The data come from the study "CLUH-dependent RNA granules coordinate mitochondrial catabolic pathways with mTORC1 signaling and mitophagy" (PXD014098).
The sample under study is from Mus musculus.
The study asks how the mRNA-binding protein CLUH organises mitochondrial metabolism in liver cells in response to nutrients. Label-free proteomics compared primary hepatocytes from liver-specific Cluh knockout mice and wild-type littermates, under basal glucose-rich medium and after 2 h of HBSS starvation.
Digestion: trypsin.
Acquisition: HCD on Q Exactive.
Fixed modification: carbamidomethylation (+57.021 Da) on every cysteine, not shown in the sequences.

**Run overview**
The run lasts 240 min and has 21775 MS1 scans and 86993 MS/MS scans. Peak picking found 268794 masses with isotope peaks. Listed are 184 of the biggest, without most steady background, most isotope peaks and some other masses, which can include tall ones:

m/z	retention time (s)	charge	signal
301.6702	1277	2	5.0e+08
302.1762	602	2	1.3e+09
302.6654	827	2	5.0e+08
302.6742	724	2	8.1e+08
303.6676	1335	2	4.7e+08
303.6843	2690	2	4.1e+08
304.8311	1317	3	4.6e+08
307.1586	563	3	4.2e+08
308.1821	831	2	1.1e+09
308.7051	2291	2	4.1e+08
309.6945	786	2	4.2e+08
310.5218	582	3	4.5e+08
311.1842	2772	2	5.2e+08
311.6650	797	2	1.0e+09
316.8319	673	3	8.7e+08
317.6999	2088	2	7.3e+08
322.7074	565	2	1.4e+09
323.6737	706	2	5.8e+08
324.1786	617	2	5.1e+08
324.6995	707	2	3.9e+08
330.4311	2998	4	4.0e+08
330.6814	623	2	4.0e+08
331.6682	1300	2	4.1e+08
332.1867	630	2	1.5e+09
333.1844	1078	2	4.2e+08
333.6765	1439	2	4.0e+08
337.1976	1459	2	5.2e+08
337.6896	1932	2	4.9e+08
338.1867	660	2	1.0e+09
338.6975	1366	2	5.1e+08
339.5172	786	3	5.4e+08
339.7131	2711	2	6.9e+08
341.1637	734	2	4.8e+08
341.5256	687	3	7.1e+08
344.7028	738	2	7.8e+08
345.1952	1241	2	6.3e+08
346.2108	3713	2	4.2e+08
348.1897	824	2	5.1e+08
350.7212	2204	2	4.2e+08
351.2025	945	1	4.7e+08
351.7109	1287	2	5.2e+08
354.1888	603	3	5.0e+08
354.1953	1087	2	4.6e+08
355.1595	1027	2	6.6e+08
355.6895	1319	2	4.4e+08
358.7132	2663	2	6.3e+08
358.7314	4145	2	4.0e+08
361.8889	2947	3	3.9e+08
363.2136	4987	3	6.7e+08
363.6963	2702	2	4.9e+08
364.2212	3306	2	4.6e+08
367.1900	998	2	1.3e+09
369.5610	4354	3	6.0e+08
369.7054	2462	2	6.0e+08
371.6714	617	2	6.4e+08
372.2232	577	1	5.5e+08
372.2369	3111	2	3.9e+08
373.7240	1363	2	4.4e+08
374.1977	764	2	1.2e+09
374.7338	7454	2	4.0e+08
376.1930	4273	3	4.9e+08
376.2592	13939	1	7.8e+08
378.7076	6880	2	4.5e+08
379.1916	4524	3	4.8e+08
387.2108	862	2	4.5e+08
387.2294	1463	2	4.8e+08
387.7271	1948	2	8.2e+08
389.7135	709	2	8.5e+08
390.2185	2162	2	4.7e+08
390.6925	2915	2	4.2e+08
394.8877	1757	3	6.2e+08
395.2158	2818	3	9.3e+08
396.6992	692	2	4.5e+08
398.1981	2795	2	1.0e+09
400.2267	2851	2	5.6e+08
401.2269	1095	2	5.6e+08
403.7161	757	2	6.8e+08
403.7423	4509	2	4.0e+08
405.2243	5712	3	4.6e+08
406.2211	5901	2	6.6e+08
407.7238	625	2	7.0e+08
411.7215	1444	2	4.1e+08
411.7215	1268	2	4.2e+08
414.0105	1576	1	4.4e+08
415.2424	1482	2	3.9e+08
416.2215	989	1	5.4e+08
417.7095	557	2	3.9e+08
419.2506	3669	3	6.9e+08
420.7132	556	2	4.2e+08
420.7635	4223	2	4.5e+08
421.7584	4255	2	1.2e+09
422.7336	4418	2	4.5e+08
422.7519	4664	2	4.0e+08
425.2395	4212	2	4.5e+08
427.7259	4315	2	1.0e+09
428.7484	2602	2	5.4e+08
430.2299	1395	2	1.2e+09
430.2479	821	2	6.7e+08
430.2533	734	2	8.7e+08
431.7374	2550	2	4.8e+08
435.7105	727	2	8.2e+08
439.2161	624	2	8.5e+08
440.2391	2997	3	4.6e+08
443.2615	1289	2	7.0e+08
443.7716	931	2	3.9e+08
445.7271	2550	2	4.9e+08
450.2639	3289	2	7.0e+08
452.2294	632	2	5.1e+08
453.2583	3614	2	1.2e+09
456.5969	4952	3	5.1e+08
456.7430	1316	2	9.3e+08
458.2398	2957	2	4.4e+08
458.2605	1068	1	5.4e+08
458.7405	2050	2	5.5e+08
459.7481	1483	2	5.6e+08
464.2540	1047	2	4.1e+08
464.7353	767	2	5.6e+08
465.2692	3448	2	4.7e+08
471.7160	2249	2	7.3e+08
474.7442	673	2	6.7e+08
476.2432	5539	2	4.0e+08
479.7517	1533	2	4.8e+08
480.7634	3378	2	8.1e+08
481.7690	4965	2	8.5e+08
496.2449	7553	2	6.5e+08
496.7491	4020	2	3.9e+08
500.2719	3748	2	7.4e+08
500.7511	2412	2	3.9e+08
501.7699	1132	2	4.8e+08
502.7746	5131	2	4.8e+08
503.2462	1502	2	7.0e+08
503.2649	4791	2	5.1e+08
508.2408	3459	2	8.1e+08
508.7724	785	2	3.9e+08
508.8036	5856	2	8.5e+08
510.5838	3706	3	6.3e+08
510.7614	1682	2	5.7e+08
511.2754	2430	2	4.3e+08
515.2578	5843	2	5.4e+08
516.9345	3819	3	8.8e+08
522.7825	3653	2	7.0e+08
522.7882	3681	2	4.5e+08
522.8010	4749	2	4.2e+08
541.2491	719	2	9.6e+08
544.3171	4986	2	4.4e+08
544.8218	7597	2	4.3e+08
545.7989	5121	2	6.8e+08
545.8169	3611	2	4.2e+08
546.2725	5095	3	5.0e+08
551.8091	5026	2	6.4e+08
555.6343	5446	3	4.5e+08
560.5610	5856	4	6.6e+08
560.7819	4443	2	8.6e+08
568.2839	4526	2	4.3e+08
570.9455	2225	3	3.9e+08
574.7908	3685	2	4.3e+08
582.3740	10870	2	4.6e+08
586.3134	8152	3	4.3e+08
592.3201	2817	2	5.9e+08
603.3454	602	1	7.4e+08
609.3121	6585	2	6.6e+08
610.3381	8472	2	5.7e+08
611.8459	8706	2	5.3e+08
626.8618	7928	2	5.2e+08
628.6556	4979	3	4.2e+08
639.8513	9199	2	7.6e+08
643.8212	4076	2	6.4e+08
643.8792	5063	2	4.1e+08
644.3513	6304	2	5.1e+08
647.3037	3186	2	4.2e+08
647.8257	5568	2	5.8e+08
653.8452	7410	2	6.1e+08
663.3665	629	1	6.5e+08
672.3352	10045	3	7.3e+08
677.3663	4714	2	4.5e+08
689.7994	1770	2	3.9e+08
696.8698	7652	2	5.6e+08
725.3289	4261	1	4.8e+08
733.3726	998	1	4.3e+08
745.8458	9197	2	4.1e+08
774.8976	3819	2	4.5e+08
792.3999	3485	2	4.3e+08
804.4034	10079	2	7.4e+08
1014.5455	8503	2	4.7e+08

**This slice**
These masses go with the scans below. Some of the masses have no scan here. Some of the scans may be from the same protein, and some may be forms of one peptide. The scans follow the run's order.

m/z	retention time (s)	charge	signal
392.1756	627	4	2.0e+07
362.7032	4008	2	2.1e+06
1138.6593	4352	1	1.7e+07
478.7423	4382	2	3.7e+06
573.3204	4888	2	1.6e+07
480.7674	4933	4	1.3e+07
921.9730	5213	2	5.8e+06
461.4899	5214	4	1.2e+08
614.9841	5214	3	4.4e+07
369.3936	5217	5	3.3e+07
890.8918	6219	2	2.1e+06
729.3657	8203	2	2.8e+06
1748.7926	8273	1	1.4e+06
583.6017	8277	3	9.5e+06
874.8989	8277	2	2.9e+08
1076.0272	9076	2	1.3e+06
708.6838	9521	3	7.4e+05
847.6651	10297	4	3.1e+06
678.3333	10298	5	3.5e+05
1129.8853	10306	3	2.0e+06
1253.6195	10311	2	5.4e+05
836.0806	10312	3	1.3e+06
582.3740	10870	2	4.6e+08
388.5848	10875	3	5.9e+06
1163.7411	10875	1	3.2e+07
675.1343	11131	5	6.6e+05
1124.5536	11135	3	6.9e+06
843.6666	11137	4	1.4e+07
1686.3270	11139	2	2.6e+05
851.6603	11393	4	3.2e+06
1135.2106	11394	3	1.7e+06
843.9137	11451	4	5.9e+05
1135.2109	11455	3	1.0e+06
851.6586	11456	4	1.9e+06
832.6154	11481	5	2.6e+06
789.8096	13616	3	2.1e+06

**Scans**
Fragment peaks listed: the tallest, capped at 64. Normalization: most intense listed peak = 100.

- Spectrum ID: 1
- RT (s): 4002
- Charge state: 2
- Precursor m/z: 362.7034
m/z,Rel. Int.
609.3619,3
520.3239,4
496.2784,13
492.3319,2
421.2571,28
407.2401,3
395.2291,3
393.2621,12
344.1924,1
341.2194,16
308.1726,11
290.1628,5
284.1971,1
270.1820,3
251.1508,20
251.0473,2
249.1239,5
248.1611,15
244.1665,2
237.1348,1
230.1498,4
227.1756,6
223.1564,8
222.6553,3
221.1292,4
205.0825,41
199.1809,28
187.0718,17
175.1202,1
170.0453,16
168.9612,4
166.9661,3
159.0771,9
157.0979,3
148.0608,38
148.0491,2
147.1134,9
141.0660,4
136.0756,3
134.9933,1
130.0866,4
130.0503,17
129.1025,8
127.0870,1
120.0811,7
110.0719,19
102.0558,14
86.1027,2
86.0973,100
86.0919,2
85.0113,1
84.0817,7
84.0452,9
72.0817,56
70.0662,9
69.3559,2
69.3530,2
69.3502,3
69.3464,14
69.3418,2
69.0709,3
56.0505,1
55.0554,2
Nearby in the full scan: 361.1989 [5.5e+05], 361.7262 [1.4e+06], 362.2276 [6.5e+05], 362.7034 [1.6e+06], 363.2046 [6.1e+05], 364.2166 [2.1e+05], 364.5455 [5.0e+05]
Assignment: HLGIVGE
Conf.: 90%
Protein: Carbamoyl-phosphate synthase [ammonia], mitochondrial (Cps1, Q8C196) (or a close relative)
Ions assigned: 72.08: immonium V; 84.05: immonium E-H2O; 86.10: immonium L/I; 102.06: immonium E; 110.07: immonium H; 129.10: int VG-CO; 130.05: y1-H2O; 148.06: y1; 157.10: int VG; 187.07: y2-H2O; 205.08: y2; 223.16: a2; 251.15: b2; 270.18: int GIV; 284.20: int LGI; 290.16: b3-H2O; 308.17: b3; 393.26: a4; 421.26: b4; 492.33: a5; 520.32: b5

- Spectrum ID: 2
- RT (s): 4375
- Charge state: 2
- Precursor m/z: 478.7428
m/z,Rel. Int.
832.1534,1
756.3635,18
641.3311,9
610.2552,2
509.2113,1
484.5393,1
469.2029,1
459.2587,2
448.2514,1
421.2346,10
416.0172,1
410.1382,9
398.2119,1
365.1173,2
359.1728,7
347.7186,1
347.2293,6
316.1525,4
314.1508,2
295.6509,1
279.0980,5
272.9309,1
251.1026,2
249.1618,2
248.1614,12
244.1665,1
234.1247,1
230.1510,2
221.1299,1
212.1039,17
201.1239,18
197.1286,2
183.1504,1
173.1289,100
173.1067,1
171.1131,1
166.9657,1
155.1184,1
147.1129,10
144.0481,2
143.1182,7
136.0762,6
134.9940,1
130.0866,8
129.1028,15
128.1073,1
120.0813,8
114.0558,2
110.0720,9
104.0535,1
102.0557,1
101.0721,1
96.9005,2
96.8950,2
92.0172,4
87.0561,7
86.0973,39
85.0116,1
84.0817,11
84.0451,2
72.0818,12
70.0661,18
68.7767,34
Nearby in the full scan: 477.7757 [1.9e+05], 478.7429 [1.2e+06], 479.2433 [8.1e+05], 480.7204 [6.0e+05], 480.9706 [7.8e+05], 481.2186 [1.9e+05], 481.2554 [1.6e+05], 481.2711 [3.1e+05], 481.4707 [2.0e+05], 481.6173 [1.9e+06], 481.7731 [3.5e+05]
Assignment: SLDYMVTK
Conf.: 95%
Protein: Carbamoyl-phosphate synthase [ammonia], mitochondrial (Cps1, Q8C196)
Ions assigned: 72.08: immonium V; 84.08: immonium K-NH3; 86.10: immonium L/I; 104.05: immonium M; 129.10: y1-H2O; 130.09: y1-NH3; 136.08: immonium Y; 147.11: y1; 173.13: a2; 201.12: b2; 230.15: y2-H2O; 248.16: y2; 251.10: int DY-CO; 279.10: int DY; 316.15: b3; 347.23: y3; 410.14: int DYM; 509.21: int DYMV; 610.26: b5; 641.33: y5; 756.36: y6

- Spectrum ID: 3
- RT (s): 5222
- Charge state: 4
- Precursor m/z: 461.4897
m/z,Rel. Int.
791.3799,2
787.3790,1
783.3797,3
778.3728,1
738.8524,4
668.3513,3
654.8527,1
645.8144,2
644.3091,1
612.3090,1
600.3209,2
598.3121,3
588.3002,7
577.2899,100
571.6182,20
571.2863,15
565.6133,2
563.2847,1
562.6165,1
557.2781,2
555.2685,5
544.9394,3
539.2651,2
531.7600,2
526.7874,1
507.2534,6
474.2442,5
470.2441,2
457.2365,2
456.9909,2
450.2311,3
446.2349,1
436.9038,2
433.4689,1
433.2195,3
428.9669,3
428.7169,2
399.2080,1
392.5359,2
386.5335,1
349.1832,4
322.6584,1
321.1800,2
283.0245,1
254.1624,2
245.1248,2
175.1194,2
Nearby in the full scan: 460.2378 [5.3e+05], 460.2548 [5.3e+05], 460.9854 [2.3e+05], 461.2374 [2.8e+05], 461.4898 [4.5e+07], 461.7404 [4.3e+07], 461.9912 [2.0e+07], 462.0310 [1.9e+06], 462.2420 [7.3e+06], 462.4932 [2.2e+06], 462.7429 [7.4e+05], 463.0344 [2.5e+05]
Assignment: IPRWDLDRFHGTSSR
Conf.: 99%
Protein: Carbamoyl-phosphate synthase [ammonia], mitochondrial (Cps1, Q8C196)
Ions assigned: 175.12: y1; 245.12: y2-NH3; 254.16: int PR; 322.66: y6++; 349.18: y3; 392.54: y10+++; 433.22: y14++++; 433.47: y14++++ M+1; 446.23: b10+++; 450.23: y4; 456.99: prec-H2O++++; 457.24: prec-NH3++++; 474.24: y8++; 507.25: y5; 526.79: b8++; 531.76: y9++; 544.94: y13+++; 555.27: int PRWD; 577.29: y14+++; 588.30: y10++; 600.32: b9++; 644.31: y6; 645.81: y11++; 668.35: b5; 738.85: y12++; 783.38: int PRWDLD; 791.38: y7

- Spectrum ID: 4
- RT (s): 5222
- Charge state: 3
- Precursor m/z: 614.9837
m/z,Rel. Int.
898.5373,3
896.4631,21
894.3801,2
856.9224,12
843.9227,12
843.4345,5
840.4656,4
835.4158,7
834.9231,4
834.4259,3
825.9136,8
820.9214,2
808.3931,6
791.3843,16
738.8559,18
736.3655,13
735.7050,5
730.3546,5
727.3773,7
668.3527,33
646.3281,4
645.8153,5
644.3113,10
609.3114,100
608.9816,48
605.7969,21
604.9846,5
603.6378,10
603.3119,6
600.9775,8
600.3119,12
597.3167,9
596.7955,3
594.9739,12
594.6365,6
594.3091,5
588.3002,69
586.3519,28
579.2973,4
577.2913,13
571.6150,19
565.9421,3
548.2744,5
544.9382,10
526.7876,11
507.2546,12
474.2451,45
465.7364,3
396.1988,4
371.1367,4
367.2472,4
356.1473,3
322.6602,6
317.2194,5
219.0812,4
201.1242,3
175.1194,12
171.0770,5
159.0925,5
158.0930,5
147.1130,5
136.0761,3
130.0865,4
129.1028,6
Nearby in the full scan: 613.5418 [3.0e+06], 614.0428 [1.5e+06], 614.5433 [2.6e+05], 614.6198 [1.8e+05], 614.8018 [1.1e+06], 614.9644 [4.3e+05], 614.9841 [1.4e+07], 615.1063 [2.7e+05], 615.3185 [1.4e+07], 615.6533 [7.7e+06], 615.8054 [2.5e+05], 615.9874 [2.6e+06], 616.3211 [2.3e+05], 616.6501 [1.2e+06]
The same neutral mass as scan 3, in a different charge state and at about the same time. Recurring here: that scan's y6++, y7, y8++, y10++, y11++, y12++, y13+++ and y14+++.
Assignment: IPRWDLDRFHGTSSR
Conf.: 99%
Protein: Carbamoyl-phosphate synthase [ammonia], mitochondrial (Cps1, Q8C196)
Ions assigned: 158.09: y1-NH3; 159.09: immonium W; 175.12: y1; 322.66: y6++; 367.25: b3; 396.20: y7++; 465.74: y8-NH3++; 474.25: y8++; 507.25: y5; 526.79: b8++; 544.94: y13+++; 577.29: y14+++; 579.30: y10-H2O++; 588.30: y10++; 608.98: prec-H2O+++; 609.31: prec-NH3+++; 644.31: y6; 645.82: y11++; 668.35: b5; 738.86: y12++; 791.38: y7; 808.39: y13-NH3++; 825.91: b14-H2O++; 834.92: b14++; 856.92: y14-NH3++; 896.46: b7

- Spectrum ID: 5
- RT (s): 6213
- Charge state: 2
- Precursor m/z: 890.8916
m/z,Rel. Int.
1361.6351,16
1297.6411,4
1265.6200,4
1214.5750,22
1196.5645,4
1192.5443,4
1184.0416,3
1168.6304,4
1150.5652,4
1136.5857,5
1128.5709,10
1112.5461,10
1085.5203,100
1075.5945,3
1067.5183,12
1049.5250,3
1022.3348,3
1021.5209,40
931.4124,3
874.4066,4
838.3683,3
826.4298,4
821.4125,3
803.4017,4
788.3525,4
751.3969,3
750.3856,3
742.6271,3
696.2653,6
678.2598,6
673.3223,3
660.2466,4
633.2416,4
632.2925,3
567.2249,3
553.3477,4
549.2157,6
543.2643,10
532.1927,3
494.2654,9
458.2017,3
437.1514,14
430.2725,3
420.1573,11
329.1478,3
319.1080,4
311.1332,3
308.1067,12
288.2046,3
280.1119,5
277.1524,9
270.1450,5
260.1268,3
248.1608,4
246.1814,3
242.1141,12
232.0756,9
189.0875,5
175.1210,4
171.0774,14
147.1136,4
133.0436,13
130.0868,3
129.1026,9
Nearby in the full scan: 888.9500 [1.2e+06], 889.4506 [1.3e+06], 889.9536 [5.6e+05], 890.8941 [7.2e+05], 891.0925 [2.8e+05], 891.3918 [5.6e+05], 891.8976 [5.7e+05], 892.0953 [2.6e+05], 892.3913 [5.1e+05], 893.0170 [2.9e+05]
Assignment: TSACFEPSLDYM[Dioxidation]VTK
Conf.: 90%
Protein: Carbamoyl-phosphate synthase [ammonia], mitochondrial (Cps1, Q8C196)
Ions assigned: 129.10: y1-H2O; 130.09: y1-NH3; 133.04: immonium C(cam); 147.11: y1; 171.08: b2-H2O; 189.09: b2; 232.08: int AC; 242.11: b3-H2O; 248.16: y2; 260.13: b3; 280.11: int CF-CO; 308.11: int CF; 319.11: int SAC; 420.16: b4; 437.15: int CFE; 543.26: y9++; 549.22: b5-H2O; 567.22: b5; 673.32: y5; 678.26: b6-H2O; 696.27: b6; 788.35: y6; 1067.52: y9-H2O; 1085.52: y9; 1196.56: y10-H2O; 1214.58: y10; 1361.64: y11

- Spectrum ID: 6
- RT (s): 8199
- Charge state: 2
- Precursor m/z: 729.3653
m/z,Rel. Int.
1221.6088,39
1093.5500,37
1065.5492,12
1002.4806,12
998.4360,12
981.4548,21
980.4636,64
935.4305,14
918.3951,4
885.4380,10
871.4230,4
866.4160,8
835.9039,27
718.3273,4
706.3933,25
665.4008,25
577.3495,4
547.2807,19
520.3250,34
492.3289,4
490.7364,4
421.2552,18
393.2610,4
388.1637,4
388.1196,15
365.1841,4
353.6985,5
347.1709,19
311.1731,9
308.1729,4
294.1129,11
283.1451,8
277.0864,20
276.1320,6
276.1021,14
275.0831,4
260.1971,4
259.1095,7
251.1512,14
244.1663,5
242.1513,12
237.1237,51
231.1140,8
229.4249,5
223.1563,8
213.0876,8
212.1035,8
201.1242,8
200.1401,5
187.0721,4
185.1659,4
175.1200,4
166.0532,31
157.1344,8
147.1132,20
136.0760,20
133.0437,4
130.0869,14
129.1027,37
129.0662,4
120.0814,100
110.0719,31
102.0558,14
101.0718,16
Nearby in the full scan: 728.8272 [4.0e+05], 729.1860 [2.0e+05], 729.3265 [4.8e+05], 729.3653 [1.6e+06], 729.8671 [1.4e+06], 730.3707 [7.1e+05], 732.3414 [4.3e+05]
Compared with scan 1, the neutral mass is about 733.32 Da heavier. The peaks in common include scan 1's b2, b3, b4 and b5.
Assignment: HLGIVGECNIQFA
Conf.: 99%
Protein: Carbamoyl-phosphate synthase [ammonia], mitochondrial (Cps1, Q8C196)
Ions assigned: 101.07: immonium Q; 102.06: immonium E; 110.07: immonium H; 120.08: immonium F; 133.04: immonium C(cam); 187.07: int GE; 223.16: a2; 237.12: y2; 242.15: int IQ; 251.15: b2; 275.08: int CN; 308.17: b3; 347.17: y3-H2O; 353.70: b7++; 365.18: y3; 388.16: int CNI; 393.26: a4; 421.26: b4; 490.74: b9++; 492.33: a5; 520.33: b5; 547.28: b10++; 577.35: b6; 706.39: b7; 866.42: b8; 980.46: b9; 1065.55: a10; 1093.55: b10; 1221.61: b11

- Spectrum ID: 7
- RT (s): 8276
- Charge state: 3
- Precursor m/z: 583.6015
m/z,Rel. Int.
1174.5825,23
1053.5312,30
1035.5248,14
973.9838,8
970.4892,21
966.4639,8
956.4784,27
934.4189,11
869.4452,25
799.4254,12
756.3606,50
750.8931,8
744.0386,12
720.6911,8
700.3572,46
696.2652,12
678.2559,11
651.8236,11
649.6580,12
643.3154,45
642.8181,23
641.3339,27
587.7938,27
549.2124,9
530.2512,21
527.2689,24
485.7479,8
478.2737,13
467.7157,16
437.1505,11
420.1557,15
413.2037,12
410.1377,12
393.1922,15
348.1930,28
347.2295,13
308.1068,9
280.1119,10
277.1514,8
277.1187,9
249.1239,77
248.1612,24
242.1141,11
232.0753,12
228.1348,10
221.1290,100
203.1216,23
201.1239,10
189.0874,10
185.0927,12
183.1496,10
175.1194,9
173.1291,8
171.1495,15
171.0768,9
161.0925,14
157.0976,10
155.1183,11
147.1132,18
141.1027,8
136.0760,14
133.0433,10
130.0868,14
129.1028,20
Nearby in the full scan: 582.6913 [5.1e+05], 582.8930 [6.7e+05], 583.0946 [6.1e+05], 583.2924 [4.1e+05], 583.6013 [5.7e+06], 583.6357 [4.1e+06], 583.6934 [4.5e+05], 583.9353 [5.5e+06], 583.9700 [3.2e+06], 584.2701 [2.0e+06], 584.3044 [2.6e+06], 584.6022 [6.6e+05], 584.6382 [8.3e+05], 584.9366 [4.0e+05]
Compared with scan 5, the neutral mass is about 31.99 Da lighter. Shared peaks include that scan's b2, b4, b6, y1 and y2. Shifted by that mass, divided by the ion's charge: that scan's y5 to 641.33, y6 to 756.36, y9 to 1053.53, y9++ to 527.27.
Assignment: TSACFEPSLDYMVTK
Conf.: 99%
Protein: Carbamoyl-phosphate synthase [ammonia], mitochondrial (Cps1, Q8C196)
Ions assigned: 129.10: y1-H2O; 130.09: y1-NH3; 133.04: immonium C(cam); 136.08: immonium Y; 147.11: y1; 161.09: a2; 171.08: b2-H2O; 189.09: b2; 242.11: b3-H2O; 248.16: y2; 347.23: y3; 410.14: int DYM; 413.20: int PSLD; 420.16: b4; 437.15: int CFE; 478.27: y4; 527.27: y9++; 549.21: b5-H2O; 641.33: y5; 678.26: b6-H2O; 696.27: b6; 756.36: y6; 869.45: y7; 956.48: y8; 1035.52: y9-H2O; 1053.53: y9

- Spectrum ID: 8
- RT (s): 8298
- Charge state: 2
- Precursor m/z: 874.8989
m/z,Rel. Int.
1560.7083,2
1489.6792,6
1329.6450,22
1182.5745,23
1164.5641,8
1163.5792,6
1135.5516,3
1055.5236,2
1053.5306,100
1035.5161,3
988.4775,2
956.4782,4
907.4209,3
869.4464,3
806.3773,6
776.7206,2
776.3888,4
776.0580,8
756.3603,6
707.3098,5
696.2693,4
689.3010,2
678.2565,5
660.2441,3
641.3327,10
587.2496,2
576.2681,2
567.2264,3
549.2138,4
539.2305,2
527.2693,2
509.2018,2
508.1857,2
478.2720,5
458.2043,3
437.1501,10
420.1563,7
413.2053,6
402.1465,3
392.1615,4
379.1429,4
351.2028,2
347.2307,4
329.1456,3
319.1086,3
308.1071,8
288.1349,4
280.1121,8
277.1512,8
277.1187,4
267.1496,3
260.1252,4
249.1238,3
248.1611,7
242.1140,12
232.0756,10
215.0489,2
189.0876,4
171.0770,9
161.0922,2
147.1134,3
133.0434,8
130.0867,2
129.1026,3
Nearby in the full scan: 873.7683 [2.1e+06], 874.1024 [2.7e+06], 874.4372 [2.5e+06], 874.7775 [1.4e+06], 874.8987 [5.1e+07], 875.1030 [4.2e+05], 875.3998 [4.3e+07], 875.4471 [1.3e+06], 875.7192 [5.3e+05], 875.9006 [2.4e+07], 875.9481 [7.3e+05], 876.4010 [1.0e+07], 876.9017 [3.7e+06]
The same neutral mass as scan 7, in a different charge state and at about the same time. Recurring here: scan 7's y3, y4, y5, y6, y7, y8, y9 and y9++.
Assignment: TSACFEPSLDYMVTK
Conf.: 99%
Protein: Carbamoyl-phosphate synthase [ammonia], mitochondrial (Cps1, Q8C196)
Ions assigned: 129.10: y1-H2O; 130.09: y1-NH3; 133.04: immonium C(cam); 147.11: y1; 161.09: a2; 171.08: b2-H2O; 189.09: b2; 232.08: int AC; 242.11: b3-H2O; 248.16: y2; 249.12: int FE-CO; 260.13: b3; 277.12: int FE; 280.11: int CF-CO; 308.11: int CF; 319.11: int SAC; 347.23: y3; 379.14: int ACF; 392.16: a4; 402.15: b4-H2O; 413.21: int PSLD; 420.16: b4; 437.15: int CFE; 478.27: y4; 508.19: int ACFE; 527.27: y9++; 539.23: a5; 549.21: b5-H2O; 567.23: b5; 576.27: int PSLDY; 641.33: y5; 678.26: b6-H2O; 696.27: b6; 707.31: int PSLDYM; 756.36: y6; 869.45: y7; 956.48: y8; 1035.52: y9-H2O; 1053.53: y9; 1164.56: y10-H2O; 1182.57: y10; 1329.65: y11; 1489.68: y12; 1560.71: y13

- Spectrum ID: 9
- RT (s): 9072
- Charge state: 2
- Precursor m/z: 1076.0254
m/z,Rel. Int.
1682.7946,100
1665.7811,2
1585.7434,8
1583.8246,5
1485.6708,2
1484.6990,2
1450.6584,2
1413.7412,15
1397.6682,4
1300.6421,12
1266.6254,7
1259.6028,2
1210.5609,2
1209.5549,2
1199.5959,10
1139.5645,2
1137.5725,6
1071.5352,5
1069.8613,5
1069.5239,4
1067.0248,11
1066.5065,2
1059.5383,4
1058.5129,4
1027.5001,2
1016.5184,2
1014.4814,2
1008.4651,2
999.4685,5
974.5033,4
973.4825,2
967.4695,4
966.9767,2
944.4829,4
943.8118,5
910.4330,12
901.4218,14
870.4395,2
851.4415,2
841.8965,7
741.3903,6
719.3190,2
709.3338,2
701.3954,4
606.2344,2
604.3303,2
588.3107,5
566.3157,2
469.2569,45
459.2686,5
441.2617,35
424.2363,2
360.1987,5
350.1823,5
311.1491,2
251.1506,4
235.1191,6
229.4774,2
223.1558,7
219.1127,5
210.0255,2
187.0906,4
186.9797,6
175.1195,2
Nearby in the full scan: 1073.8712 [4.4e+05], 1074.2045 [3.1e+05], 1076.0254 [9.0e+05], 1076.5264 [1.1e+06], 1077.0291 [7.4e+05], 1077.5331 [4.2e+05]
Assignment: FALHPTSMEYCIIEVNAR
Conf.: 99%
Protein: Carbamoyl-phosphate synthase [ammonia], mitochondrial (Cps1, Q8C196)
Ions assigned: 175.12: y1; 219.11: b2; 223.16: int LH-CO; 235.12: int HP; 251.15: int LH; 360.20: y3; 441.26: y4-H2O; 459.27: y4; 469.26: b4; 566.32: b5; 588.31: y5; 701.40: y6; 841.90: y14++; 901.42: y15-H2O++; 910.43: y15++; 966.98: y16++; 974.50: y8; 1014.48: b9; 1067.02: prec-H2O++; 1137.57: y9; 1266.63: y10; 1397.67: y11; 1450.66: b12; 1484.70: y12; 1585.74: y13; 1665.78: y14-NH3; 1682.79: y14

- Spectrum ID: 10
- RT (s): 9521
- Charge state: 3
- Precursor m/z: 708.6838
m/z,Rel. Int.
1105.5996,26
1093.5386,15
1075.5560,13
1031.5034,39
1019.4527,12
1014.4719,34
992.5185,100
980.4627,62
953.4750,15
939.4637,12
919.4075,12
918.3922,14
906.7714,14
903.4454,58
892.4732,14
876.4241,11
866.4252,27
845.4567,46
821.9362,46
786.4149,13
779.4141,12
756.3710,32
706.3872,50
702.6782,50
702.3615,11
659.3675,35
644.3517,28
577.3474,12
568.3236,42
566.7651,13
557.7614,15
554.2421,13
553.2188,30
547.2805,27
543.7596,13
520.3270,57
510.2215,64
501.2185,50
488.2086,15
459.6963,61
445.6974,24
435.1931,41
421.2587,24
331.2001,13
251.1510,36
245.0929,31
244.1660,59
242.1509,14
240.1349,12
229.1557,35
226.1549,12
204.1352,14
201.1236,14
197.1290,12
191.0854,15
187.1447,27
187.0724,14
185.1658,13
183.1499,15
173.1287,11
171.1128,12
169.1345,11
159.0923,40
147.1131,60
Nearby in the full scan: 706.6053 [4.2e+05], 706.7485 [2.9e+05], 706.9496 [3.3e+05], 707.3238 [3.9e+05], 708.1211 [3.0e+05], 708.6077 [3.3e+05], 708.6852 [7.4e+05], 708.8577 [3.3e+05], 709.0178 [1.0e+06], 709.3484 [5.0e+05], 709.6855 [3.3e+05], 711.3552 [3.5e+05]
Against scan 6, the neutral mass is about 666.31 Da heavier. The peaks in common include scan 6's b4, b5, b6, b7, b8, b9, b10 and b10++. Shifted by that mass: that scan's y2 to 903.45 (y8 here), y3 to 1031.50 (y9 here).
Assignment: HLGIVGECNIQFALHPTSM
Conf.: 99%
Protein: Carbamoyl-phosphate synthase [ammonia], mitochondrial (Cps1, Q8C196)
Ions assigned: 251.15: b2; 421.26: b4; 435.19: y4; 520.33: b5; 547.28: b10++; 554.24: y5-H2O; 577.35: b6; 702.68: prec-H2O+++; 706.39: b7; 756.37: y7; 866.43: b8; 903.45: y8; 980.46: b9; 1014.47: y9-NH3; 1031.50: y9; 1093.54: b10

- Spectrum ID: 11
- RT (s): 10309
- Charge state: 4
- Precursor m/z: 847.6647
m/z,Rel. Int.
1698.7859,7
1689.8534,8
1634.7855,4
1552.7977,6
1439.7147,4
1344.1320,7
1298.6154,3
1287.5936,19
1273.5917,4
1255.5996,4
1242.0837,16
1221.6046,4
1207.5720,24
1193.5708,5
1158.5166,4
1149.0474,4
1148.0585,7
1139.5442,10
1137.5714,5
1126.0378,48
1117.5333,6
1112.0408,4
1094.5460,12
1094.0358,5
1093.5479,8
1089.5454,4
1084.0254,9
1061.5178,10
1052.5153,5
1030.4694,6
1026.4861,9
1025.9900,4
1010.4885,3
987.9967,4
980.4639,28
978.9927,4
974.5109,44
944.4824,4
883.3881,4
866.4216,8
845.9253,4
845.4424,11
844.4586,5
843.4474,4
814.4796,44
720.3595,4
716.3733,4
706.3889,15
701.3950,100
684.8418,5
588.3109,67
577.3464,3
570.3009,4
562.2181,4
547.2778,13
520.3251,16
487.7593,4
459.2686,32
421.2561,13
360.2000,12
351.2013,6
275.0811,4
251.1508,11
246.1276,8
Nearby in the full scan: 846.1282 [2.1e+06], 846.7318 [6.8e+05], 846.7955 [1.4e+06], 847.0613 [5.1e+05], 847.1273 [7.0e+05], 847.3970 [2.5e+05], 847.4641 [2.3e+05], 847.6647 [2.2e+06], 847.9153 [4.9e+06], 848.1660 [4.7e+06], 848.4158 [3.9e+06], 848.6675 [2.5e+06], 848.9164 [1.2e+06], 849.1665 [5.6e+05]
Relative to scan 9, the neutral mass is about 1236.59 Da heavier. Recurring here: scan 9's y3, y4, y5, y6, y8 and y9.
Assignment: HLGIVGECNIQFALHPTSM[Oxidation]EYCIIEVNAR
Conf.: 99%
Protein: Carbamoyl-phosphate synthase [ammonia], mitochondrial (Cps1, Q8C196)
Ions assigned: 251.15: b2; 275.08: int CN; 351.20: y6++; 360.20: y3; 421.26: b4; 459.27: y4; 487.76: y8++; 520.33: b5; 547.28: b10++; 562.22: int PTSM[Oxidation]E; 570.30: y5-H2O; 577.35: b6; 588.31: y5; 684.84: b12++; 701.40: y6; 706.39: b7; 720.36: b13++; 814.48: y7; 866.42: b8; 944.48: b17++; 974.51: y8; 978.99: b18-H2O++; 980.46: b9; 988.00: b18++; 1010.49: y17++; 1052.52: b19-H2O++; 1061.52: b19++; 1084.03: y18++; 1093.55: b10; 1117.53: b20-NH3++; 1126.04: b20++; 1137.57: y9; 1139.54: y19-NH3++; 1148.06: y19++; 1207.57: b21++; 1221.60: b11; 1287.59: b22++; 1344.13: b23++; 1439.71: b13; 1552.80: b14; 1634.79: y14-CH4SO; 1689.85: b15; 1698.79: y14

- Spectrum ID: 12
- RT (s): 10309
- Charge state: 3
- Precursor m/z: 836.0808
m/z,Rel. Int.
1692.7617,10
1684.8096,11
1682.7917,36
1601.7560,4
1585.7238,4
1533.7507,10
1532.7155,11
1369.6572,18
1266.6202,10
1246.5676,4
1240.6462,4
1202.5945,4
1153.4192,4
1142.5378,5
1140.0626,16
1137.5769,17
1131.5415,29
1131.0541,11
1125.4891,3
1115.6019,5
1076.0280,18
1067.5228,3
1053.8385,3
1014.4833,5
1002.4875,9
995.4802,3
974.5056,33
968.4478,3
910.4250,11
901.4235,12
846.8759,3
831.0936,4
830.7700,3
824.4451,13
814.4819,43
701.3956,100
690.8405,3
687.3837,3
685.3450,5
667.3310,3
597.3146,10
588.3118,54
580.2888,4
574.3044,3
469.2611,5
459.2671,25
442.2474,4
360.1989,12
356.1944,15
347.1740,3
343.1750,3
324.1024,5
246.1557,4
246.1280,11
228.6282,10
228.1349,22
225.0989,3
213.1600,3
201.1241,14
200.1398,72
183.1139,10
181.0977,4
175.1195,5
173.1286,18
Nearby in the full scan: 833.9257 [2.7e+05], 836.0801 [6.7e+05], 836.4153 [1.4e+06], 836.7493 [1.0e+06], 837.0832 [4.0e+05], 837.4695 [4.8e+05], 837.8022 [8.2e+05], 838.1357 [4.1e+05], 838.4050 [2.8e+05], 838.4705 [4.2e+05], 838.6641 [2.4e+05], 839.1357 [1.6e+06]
Against scan 9, this peptide measures about 355.18 Da heavier. Recurring here: that scan's y5, y6, y8, y9, y10, y13, y14 and y15++. Moved by the same mass: scan 9's b2 to 574.30 (b5 here), b4 to 824.45 (b7 here), b9 to 1369.66 (b12 here).
Assignment: NIQFALHPTSMEYCIIEVNAR
Conf.: 99%
Protein: Carbamoyl-phosphate synthase [ammonia], mitochondrial (Cps1, Q8C196)
Ions assigned: 175.12: y1; 200.14: a2; 228.13: b2; 246.16: y2; 324.10: int YC; 343.18: y3-NH3; 347.17: int QFA; 356.19: b3; 360.20: y3; 442.25: y4-NH3; 459.27: y4; 574.30: b5; 588.31: y5; 685.35: b12++; 687.38: b6; 701.40: y6; 814.48: y7; 824.45: b7; 846.88: b14++; 901.42: y15-H2O++; 910.43: y15++; 974.51: y8; 1002.49: y17++; 1067.52: y18-NH3++; 1076.03: y18++; 1131.05: b19++; 1131.54: y19-NH3++; 1137.58: y9; 1140.06: y19++; 1266.62: y10; 1369.66: b12; 1532.72: b13; 1585.72: y13; 1682.79: y14; 1692.76: b14

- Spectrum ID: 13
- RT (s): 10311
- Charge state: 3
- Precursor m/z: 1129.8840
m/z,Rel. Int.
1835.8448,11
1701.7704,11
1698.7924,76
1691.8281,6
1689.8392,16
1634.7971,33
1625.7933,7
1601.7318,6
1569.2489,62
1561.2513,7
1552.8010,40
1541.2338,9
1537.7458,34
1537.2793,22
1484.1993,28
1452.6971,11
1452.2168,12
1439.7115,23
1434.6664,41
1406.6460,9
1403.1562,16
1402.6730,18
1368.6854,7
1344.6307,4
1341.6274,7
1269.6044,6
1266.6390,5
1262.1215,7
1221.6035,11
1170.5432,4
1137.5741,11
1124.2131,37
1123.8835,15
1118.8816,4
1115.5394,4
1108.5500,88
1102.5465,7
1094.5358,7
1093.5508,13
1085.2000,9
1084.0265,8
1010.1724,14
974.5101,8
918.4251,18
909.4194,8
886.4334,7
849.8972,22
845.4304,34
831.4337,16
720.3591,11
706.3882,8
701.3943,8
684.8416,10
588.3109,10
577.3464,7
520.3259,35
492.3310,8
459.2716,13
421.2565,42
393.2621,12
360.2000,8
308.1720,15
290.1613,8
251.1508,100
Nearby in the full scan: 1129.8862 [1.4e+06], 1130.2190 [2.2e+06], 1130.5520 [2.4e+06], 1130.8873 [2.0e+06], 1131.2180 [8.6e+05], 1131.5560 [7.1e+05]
The same neutral mass as scan 11, at another charge and at about the same time. The peaks in common include scan 11's y3, y4, y5, y6, y8, y9, y14 and y18++.
Assignment: HLGIVGECNIQFALHPTSM[Oxidation]EYCIIEVNAR
Conf.: 99%
Protein: Carbamoyl-phosphate synthase [ammonia], mitochondrial (Cps1, Q8C196)
Ions assigned: 251.15: b2; 290.16: b3-H2O; 308.17: b3; 360.20: y3; 393.26: a4; 421.26: b4; 459.27: y4; 492.33: a5; 520.33: b5; 577.35: b6; 588.31: y5; 684.84: b12++; 701.39: y6; 706.39: b7; 720.36: b13++; 845.43: b15++; 849.90: y14++; 909.42: y15-H2O++; 918.43: y15++; 974.51: y8; 1084.03: y18++; 1093.55: b10; 1108.55: prec-CH4SO+++; 1123.88: prec-H2O+++; 1124.21: prec-NH3+++; 1137.57: y9; 1221.60: b11; 1341.63: y22++; 1368.69: b12; 1434.67: y24++; 1439.71: b13; 1484.20: y25++; 1552.80: b14; 1569.25: y27++; 1601.73: y13; 1625.79: y28++; 1634.80: y14-CH4SO; 1698.79: y14; 1835.84: y15

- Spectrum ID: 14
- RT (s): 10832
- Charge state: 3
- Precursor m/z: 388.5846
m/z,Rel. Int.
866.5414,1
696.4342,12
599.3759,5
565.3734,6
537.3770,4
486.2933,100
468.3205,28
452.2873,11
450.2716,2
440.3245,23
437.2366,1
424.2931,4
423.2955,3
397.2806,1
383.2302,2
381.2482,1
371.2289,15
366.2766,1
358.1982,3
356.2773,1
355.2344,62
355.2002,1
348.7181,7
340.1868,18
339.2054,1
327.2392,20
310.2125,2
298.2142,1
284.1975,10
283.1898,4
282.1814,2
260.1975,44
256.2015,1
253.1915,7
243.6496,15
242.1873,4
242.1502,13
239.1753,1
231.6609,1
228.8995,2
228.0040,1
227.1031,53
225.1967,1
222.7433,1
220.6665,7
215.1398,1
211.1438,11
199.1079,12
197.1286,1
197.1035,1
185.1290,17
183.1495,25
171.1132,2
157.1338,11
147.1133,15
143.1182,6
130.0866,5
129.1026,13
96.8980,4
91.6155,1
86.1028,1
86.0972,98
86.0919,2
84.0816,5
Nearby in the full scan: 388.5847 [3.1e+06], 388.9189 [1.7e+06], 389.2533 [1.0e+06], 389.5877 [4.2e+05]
Assignment: IALGIPLPEIK
Conf.: 99%
Protein: Carbamoyl-phosphate synthase [ammonia], mitochondrial (Cps1, Q8C196)
Ions assigned: 84.08: immonium K-NH3; 86.10: immonium L/I; 129.10: y1-H2O; 130.09: y1-NH3; 143.12: int LG-CO; 147.11: y1; 157.13: a2; 171.11: int LG; 183.15: int IP-CO; 185.13: b2; 199.11: int PE-CO; 211.14: int IP; 227.10: int PE; 242.15: int ALG; 242.19: y2-H2O; 243.65: y4++; 260.20: y2; 284.20: int LGI; 298.21: b3; 327.24: a4; 340.19: int LPE; 348.72: y6++; 355.23: b4; 371.23: y3-H2O; 381.25: int LGIP; 440.32: a5; 468.32: b5; 486.29: y4; 537.38: a6; 565.37: b6; 599.38: y5; 696.43: y6; 866.54: y8

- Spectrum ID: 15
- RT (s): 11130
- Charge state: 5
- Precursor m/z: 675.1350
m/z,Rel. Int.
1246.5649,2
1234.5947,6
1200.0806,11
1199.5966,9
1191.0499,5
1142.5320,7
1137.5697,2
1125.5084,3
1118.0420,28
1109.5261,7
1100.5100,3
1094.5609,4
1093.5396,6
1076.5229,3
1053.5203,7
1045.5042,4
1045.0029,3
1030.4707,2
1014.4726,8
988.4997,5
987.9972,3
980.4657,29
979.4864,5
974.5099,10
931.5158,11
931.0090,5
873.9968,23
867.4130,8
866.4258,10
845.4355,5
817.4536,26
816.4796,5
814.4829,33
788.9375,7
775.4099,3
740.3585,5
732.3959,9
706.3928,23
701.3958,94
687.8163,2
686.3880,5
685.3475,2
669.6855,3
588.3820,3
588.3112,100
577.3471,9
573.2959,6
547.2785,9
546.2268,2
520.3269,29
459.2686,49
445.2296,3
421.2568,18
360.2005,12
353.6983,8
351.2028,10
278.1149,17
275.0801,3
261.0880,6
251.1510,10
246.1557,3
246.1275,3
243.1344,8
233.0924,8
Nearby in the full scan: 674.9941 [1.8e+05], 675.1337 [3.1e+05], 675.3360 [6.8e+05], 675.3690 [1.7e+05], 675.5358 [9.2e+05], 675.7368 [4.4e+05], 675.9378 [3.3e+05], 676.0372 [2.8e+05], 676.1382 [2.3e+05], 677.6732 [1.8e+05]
Relative to scan 11, this peptide measures about 15.99 Da lighter. Recurring here: that scan's y3, y4, y5, y6, y6++, y7, y8 and y9. Moved by the same mass, divided by the ion's charge: scan 11's b19++ to 1053.52, b20++ to 1118.04.
Assignment: HLGIVGECNIQFALHPTSMEYCIIEVNAR
Conf.: 99%
Protein: Carbamoyl-phosphate synthase [ammonia], mitochondrial (Cps1, Q8C196)
Ions assigned: 243.13: int IE; 246.16: y2; 251.15: b2; 275.08: int CN; 351.20: y6++; 353.70: b7++; 360.20: y3; 421.26: b4; 459.27: y4; 520.33: b5; 546.23: int PTSME; 547.28: b10++; 577.35: b6; 588.31: y5; 701.40: y6; 706.39: b7; 814.48: y7; 845.44: b15++; 866.43: b8; 974.51: y8; 979.49: b18-NH3++; 980.47: b9; 988.00: b18++; 988.50: b18++ M+1; 1045.00: b19-NH3++; 1045.50: b19-NH3++ M+1; 1053.52: b19++; 1076.52: b10-NH3; 1093.54: b10; 1109.53: b20-NH3++; 1118.04: b20++; 1137.57: y9; 1191.05: b21-NH3++

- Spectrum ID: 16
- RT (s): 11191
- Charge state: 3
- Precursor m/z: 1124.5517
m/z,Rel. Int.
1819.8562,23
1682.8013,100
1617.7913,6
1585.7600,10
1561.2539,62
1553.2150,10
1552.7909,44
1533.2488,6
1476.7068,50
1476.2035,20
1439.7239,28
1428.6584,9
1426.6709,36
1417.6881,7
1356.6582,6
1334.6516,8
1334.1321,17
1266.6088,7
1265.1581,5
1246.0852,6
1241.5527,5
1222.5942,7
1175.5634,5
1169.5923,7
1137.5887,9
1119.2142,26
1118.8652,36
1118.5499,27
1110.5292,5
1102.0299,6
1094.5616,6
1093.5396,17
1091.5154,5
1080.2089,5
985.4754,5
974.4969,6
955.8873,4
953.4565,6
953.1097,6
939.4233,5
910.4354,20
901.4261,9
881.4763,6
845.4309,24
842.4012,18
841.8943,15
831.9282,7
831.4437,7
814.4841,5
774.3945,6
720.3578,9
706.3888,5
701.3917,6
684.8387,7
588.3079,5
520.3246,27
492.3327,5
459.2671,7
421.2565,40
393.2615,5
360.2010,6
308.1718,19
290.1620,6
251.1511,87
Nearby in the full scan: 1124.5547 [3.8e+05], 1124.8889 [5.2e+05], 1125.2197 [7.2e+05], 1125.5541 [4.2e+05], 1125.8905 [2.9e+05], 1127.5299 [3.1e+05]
The same neutral mass as scan 15, at another charge. Recurring here: scan 15's b15++, y3, y4, y5, y6, y7, y8 and y9.
Assignment: HLGIVGECNIQFALHPTSMEYCIIEVNAR
Conf.: 99%
Protein: Carbamoyl-phosphate synthase [ammonia], mitochondrial (Cps1, Q8C196)
Ions assigned: 251.15: b2; 290.16: b3-H2O; 308.17: b3; 360.20: y3; 393.26: a4; 421.26: b4; 459.27: y4; 492.33: a5; 520.32: b5; 588.31: y5; 684.84: b12++; 701.39: y6; 706.39: b7; 720.36: b13++; 814.48: y7; 841.89: y14++; 842.40: y14++ M+1; 845.43: b15++; 901.43: y15-H2O++; 910.44: y15++; 974.50: y8; 1093.54: b10; 1118.55: prec-H2O+++; 1118.87: prec-NH3+++; 1137.59: y9; 1266.61: y10; 1426.67: y24++; 1439.72: b13; 1476.20: y25++; 1476.71: y25++ M+1; 1552.79: b14; 1561.25: y27++; 1585.76: y13; 1617.79: y28++; 1682.80: y14; 1819.86: y15

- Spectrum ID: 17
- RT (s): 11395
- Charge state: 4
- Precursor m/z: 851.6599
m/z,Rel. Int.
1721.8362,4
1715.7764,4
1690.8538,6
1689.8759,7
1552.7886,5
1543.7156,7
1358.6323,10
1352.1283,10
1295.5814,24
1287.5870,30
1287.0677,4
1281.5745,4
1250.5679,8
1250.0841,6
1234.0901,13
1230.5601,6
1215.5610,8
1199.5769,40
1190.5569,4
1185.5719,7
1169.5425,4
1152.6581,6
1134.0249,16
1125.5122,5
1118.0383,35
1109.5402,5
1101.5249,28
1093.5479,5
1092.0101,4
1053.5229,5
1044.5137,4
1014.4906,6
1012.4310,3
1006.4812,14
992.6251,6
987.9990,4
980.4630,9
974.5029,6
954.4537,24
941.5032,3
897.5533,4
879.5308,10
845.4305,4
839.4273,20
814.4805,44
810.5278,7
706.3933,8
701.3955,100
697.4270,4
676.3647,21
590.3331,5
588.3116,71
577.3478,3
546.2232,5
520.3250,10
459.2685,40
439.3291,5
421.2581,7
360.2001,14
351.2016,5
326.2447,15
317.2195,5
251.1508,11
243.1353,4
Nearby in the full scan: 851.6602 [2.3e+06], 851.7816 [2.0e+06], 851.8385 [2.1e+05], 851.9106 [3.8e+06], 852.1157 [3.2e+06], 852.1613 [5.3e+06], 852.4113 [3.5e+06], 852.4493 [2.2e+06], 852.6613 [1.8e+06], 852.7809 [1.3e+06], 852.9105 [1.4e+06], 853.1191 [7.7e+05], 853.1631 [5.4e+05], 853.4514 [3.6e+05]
Assignment: unidentified

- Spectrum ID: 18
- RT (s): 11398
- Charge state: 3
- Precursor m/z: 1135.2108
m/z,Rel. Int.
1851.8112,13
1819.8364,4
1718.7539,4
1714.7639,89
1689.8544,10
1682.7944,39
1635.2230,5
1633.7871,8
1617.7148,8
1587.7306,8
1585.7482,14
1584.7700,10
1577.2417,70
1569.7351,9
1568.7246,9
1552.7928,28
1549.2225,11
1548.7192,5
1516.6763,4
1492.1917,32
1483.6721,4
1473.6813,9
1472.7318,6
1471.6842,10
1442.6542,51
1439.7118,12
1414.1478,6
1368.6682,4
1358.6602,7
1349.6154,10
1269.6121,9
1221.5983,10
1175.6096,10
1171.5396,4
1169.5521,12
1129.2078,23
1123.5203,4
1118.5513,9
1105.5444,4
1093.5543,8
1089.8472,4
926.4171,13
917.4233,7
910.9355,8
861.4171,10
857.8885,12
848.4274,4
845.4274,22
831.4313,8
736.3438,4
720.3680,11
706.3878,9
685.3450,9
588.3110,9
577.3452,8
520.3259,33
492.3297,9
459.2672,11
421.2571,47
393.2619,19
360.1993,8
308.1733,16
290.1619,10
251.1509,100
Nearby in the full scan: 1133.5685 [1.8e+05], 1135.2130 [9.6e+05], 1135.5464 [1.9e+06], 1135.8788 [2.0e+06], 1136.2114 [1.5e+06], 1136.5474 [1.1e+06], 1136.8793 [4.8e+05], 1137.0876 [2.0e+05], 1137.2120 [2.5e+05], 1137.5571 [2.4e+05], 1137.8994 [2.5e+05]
Assignment: HLGIVGECNIQFALHPTSM[Dioxidation]EYCIIEVNAR
Conf.: 40%
Protein: Carbamoyl-phosphate synthase [ammonia], mitochondrial (Cps1, Q8C196), if the peptide is right
Ions assigned: 251.15: b2; 290.16: b3-H2O; 308.17: b3; 360.20: y3; 393.26: a4; 421.26: b4; 459.27: y4; 492.33: a5; 520.33: b5; 577.35: b6; 588.31: y5; 706.39: b7; 720.37: b13++; 845.43: b15++; 857.89: y14++; 917.42: y15-H2O++; 926.42: y15++; 1093.55: b10; 1129.21: prec-H2O+++; 1221.60: b11; 1269.61: y21++; 1349.62: y22++; 1368.67: b12; 1414.15: y23++; 1439.71: b13; 1442.65: y24++; 1483.67: y25-NH3++; 1492.19: y25++; 1516.68: y12; 1548.72: y26++; 1549.22: y26++ M+1; 1552.79: b14; 1568.72: y27-NH3++; 1577.24: y27++; 1617.71: y13; 1633.79: y28++; 1689.85: b15; 1714.76: y14; 1851.81: y15

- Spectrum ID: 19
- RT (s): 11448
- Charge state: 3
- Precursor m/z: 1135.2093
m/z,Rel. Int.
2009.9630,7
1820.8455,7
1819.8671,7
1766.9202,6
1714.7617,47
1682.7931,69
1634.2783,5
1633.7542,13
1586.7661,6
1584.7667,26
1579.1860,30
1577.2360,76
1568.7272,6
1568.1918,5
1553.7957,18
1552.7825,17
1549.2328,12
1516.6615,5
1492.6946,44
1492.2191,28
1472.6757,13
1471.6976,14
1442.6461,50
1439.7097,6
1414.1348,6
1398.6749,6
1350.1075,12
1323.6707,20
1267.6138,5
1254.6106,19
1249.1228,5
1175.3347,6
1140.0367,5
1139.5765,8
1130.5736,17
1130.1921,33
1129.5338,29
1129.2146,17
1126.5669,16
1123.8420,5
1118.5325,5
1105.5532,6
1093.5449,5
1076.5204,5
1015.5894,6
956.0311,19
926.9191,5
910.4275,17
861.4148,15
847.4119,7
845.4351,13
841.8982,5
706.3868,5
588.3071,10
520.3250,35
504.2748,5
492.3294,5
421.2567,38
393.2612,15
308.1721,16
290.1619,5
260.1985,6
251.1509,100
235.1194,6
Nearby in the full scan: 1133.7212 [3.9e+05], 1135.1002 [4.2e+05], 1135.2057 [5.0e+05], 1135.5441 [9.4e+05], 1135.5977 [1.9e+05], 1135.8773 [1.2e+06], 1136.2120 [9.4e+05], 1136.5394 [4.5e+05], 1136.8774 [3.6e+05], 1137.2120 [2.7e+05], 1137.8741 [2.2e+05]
Assignment: unknown

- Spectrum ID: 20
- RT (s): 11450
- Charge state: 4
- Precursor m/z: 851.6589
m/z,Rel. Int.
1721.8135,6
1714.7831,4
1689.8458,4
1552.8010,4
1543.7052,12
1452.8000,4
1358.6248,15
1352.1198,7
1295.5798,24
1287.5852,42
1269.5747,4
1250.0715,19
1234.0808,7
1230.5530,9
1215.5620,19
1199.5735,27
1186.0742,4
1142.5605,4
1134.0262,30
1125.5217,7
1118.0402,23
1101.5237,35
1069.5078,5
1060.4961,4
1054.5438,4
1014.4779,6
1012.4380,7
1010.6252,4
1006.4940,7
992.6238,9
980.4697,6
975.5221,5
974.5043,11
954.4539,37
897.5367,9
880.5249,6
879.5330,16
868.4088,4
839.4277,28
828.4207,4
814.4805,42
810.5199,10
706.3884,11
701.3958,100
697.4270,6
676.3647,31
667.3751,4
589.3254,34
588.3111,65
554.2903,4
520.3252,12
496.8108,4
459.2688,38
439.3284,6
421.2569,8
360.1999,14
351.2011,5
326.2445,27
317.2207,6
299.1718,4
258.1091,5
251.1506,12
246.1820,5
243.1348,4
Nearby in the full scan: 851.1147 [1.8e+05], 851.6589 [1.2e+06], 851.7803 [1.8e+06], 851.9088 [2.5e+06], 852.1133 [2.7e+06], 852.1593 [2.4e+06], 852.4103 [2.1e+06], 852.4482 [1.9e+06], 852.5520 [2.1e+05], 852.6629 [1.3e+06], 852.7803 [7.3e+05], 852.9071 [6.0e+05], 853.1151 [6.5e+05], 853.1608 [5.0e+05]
Relative to scan 15, the neutral mass is about 31.97 Da heavier. The peaks in common include scan 15's b9, y3, y4, y5, y6, y6++, y7 and y8. Shifted by that mass, divided by the ion's charge: scan 15's b19++ to 1069.51, b20++ to 1134.03.
Assignment: HLGIVGECNIQFALHPTSM[Dioxidation]EYCIIEVNAR
Conf.: 85%
Protein: Carbamoyl-phosphate synthase [ammonia], mitochondrial (Cps1, Q8C196)
Ions assigned: 243.13: int IE; 251.15: b2; 351.20: y6++; 360.20: y3; 421.26: b4; 459.27: y4; 520.33: b5; 588.31: y5; 701.40: y6; 706.39: b7; 814.48: y7; 974.50: y8; 980.47: b9; 1069.51: b19++; 1125.52: b20-NH3++; 1134.03: b20++; 1215.56: b21++; 1295.58: b22++; 1352.12: b23++; 1552.80: b14; 1689.85: b15; 1714.78: y14

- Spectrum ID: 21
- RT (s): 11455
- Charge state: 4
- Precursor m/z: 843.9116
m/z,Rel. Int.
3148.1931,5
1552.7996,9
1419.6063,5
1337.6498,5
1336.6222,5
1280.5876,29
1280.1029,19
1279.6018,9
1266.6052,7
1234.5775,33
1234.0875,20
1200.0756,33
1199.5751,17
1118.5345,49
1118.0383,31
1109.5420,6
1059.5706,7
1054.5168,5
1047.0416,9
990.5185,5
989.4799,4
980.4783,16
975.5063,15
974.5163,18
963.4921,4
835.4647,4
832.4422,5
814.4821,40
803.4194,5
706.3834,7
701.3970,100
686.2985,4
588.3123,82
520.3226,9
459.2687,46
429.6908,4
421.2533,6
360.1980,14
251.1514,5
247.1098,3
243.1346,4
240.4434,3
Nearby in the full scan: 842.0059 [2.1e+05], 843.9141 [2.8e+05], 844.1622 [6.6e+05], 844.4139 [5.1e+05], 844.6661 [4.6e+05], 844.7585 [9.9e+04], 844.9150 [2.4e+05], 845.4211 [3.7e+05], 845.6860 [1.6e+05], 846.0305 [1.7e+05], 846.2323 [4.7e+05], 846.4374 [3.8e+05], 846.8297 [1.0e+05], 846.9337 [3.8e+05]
Assignment: HLGIVGECNIQFALHPTSMEYCIIEVNAR picked at isotope +1
Conf.: 30%
Next best: HLGIVGECNIQ[Deamidated]FALHPTSMEYCIIEVNAR (confidence 25%)
Protein: Carbamoyl-phosphate synthase [ammonia], mitochondrial (Cps1, Q8C196), if the peptide is right
Ions assigned, taking the likeliest candidate: 243.13: int IE; 251.15: b2; 360.20: y3; 421.25: b4; 459.27: y4; 520.32: b5; 588.31: y5; 701.40: y6; 706.38: b7; 814.48: y7; 974.52: y8; 980.48: b9; 1109.54: b20-NH3++; 1118.04: b20++; 1118.53: b20++ M+1; 1199.58: b21++; 1200.08: b21++ M+1; 1266.61: y10; 1279.60: b22++; 1280.10: b22++ M+1; 1552.80: b14

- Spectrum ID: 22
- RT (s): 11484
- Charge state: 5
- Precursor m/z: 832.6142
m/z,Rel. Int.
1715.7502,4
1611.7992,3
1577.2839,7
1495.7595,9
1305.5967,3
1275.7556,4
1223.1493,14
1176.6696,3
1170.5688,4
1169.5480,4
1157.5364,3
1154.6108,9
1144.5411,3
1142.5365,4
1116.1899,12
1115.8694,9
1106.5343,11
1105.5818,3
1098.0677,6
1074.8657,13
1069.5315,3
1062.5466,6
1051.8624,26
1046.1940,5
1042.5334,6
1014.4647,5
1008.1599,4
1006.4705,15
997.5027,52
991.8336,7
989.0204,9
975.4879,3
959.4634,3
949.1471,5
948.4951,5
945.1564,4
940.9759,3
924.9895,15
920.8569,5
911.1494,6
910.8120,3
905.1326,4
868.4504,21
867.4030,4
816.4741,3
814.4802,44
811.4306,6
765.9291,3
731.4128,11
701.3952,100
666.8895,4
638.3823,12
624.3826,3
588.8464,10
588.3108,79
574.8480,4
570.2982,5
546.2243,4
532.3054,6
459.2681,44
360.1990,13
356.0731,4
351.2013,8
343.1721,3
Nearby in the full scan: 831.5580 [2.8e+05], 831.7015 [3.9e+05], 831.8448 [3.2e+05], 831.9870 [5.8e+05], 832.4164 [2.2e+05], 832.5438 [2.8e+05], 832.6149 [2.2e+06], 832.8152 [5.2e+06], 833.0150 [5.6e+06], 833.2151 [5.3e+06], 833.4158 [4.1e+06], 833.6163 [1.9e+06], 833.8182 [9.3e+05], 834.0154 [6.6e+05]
Against scan 13, this peptide measures about 771.40 Da heavier. The peaks in common include scan 13's y3, y4, y5 and y6.
Assignment: TSVNVVRHLGIVGECNIQFALHP[Oxidation]TSM[Oxidation]EYCIIEVNAR
Conf.: 65%
Protein: Carbamoyl-phosphate synthase [ammonia], mitochondrial (Cps1, Q8C196), if the peptide is right
Ions assigned: 343.17: y3-NH3; 351.20: y6++; 360.20: y3; 459.27: y4; 532.31: b10++; 570.30: y5-H2O; 588.31: y5; 588.85: b11++; 638.38: b12++; 666.89: b13++; 701.40: y6; 731.41: b14++; 811.43: b15++; 814.48: y7; 868.45: b16++; 924.99: b17++; 989.02: b18++; 1008.16: b27+++; 1062.55: b19++; 1098.07: b20++; 1115.87: b29+++; 1154.61: b21++; 1223.15: b22++; 1275.76: b12

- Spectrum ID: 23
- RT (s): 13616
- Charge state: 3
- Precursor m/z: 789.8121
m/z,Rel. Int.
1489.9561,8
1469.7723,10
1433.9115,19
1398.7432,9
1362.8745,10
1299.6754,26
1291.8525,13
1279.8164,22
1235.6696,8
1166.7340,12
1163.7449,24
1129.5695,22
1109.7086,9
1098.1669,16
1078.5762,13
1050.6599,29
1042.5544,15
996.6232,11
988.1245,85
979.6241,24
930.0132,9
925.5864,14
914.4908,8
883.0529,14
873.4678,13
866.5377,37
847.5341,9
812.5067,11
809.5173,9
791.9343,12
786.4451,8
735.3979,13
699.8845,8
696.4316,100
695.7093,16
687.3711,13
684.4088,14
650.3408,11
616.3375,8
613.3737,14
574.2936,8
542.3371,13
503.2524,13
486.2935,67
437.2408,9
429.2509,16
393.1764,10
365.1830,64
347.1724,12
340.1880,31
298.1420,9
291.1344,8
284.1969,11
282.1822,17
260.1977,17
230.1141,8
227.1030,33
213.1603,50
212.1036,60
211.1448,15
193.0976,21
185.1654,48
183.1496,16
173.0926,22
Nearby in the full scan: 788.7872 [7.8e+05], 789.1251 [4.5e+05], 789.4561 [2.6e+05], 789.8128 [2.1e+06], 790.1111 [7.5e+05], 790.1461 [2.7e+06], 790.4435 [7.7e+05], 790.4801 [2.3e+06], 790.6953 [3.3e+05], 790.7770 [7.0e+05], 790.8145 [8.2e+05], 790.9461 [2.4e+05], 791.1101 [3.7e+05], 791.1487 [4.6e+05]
Against scan 14, this peptide measures about 1203.68 Da heavier. Recurring here: that scan's y2, y4, y6 and y8.
Assignment: ATGYPLAFIAAKIALGIPLPEIK
Conf.: 90%
Protein: Carbamoyl-phosphate synthase [ammonia], mitochondrial (Cps1, Q8C196)
Ions assigned: 173.09: b2; 183.15: int PL-CO; 211.14: int PL; 212.10: b3-H2O; 227.10: int PE; 230.11: b3; 260.20: y2; 282.18: int PLA; 284.20: int LGI; 340.19: int LPE; 365.18: a4; 393.18: b4; 429.25: int PLAF; 437.24: int PLPE; 486.29: y4; 542.34: int PLAFI; 613.37: int PLAFIA; 696.43: y6; 809.52: y7; 847.53: y16++; 866.54: y8; 883.05: y17++; 979.62: y9; 988.12: y19++; 1050.66: y10; 1098.17: y21++; 1163.74: y11; 1362.87: y13; 1433.91: y14

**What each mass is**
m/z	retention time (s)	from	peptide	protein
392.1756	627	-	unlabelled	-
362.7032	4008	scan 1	HLGIVGE	Cps1 (or a close relative)
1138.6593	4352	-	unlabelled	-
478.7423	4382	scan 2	SLDYMVTK	Cps1
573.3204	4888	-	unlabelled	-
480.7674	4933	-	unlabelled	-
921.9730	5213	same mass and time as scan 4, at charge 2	IPRWDLDRFHGTSSR	Cps1
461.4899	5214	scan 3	IPRWDLDRFHGTSSR	Cps1
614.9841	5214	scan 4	IPRWDLDRFHGTSSR	Cps1
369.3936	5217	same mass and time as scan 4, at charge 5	IPRWDLDRFHGTSSR	Cps1
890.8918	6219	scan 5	TSACFEPSLDYM[Dioxidation]VTK	Cps1
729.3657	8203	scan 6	HLGIVGECNIQFA	Cps1
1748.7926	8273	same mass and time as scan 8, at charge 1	TSACFEPSLDYMVTK	Cps1
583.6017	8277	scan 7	TSACFEPSLDYMVTK	Cps1
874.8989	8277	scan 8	TSACFEPSLDYMVTK	Cps1
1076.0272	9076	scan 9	FALHPTSMEYCIIEVNAR	Cps1
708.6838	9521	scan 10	HLGIVGECNIQFALHPTSM	Cps1
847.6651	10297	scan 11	HLGIVGECNIQFALHPTSM[Oxidation]EYCIIEVNAR	Cps1
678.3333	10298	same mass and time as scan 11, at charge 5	HLGIVGECNIQFALHPTSM[Oxidation]EYCIIEVNAR	Cps1
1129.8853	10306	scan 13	HLGIVGECNIQFALHPTSM[Oxidation]EYCIIEVNAR	Cps1
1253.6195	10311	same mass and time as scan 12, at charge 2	NIQFALHPTSMEYCIIEVNAR	Cps1
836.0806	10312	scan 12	NIQFALHPTSMEYCIIEVNAR	Cps1
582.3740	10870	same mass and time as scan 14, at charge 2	IALGIPLPEIK	Cps1
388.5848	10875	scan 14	IALGIPLPEIK	Cps1
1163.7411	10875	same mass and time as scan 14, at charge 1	IALGIPLPEIK	Cps1
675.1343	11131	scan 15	HLGIVGECNIQFALHPTSMEYCIIEVNAR	Cps1
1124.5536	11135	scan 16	HLGIVGECNIQFALHPTSMEYCIIEVNAR	Cps1
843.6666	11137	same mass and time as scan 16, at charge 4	HLGIVGECNIQFALHPTSMEYCIIEVNAR	Cps1
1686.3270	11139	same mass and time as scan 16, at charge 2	HLGIVGECNIQFALHPTSMEYCIIEVNAR	Cps1
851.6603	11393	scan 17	unlabelled	-
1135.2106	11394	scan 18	HLGIVGECNIQFALHPTSM[Dioxidation]EYCIIEVNAR (only a guess)	Cps1, if the peptide is right
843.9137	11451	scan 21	HLGIVGECNIQFALHPTSMEYCIIEVNAR picked at isotope +1 (only a guess)	Cps1, if the peptide is right
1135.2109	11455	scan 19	unlabelled	-
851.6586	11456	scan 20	HLGIVGECNIQFALHPTSM[Dioxidation]EYCIIEVNAR	Cps1
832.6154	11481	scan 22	TSVNVVRHLGIVGECNIQFALHP[Oxidation]TSM[Oxidation]EYCIIEVNAR (uncertain)	Cps1, if the peptide is right
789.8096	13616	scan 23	ATGYPLAFIAAKIALGIPLPEIK	Cps1

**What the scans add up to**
- Scans 1, 2, 3, 4, 5, 6, 7, 8, 9, 10, 11, 12, 13, 14, 15, 16, 20 and 23: 11 peptides of Carbamoyl-phosphate synthase [ammonia], mitochondrial (Cps1, Q8C196). These scans cover residues 690-718, 729-751 and 758-787 of its 1500 residues. 1 of the peptides could also come from a close relative. Scans 18, 21 and 22 may belong here too.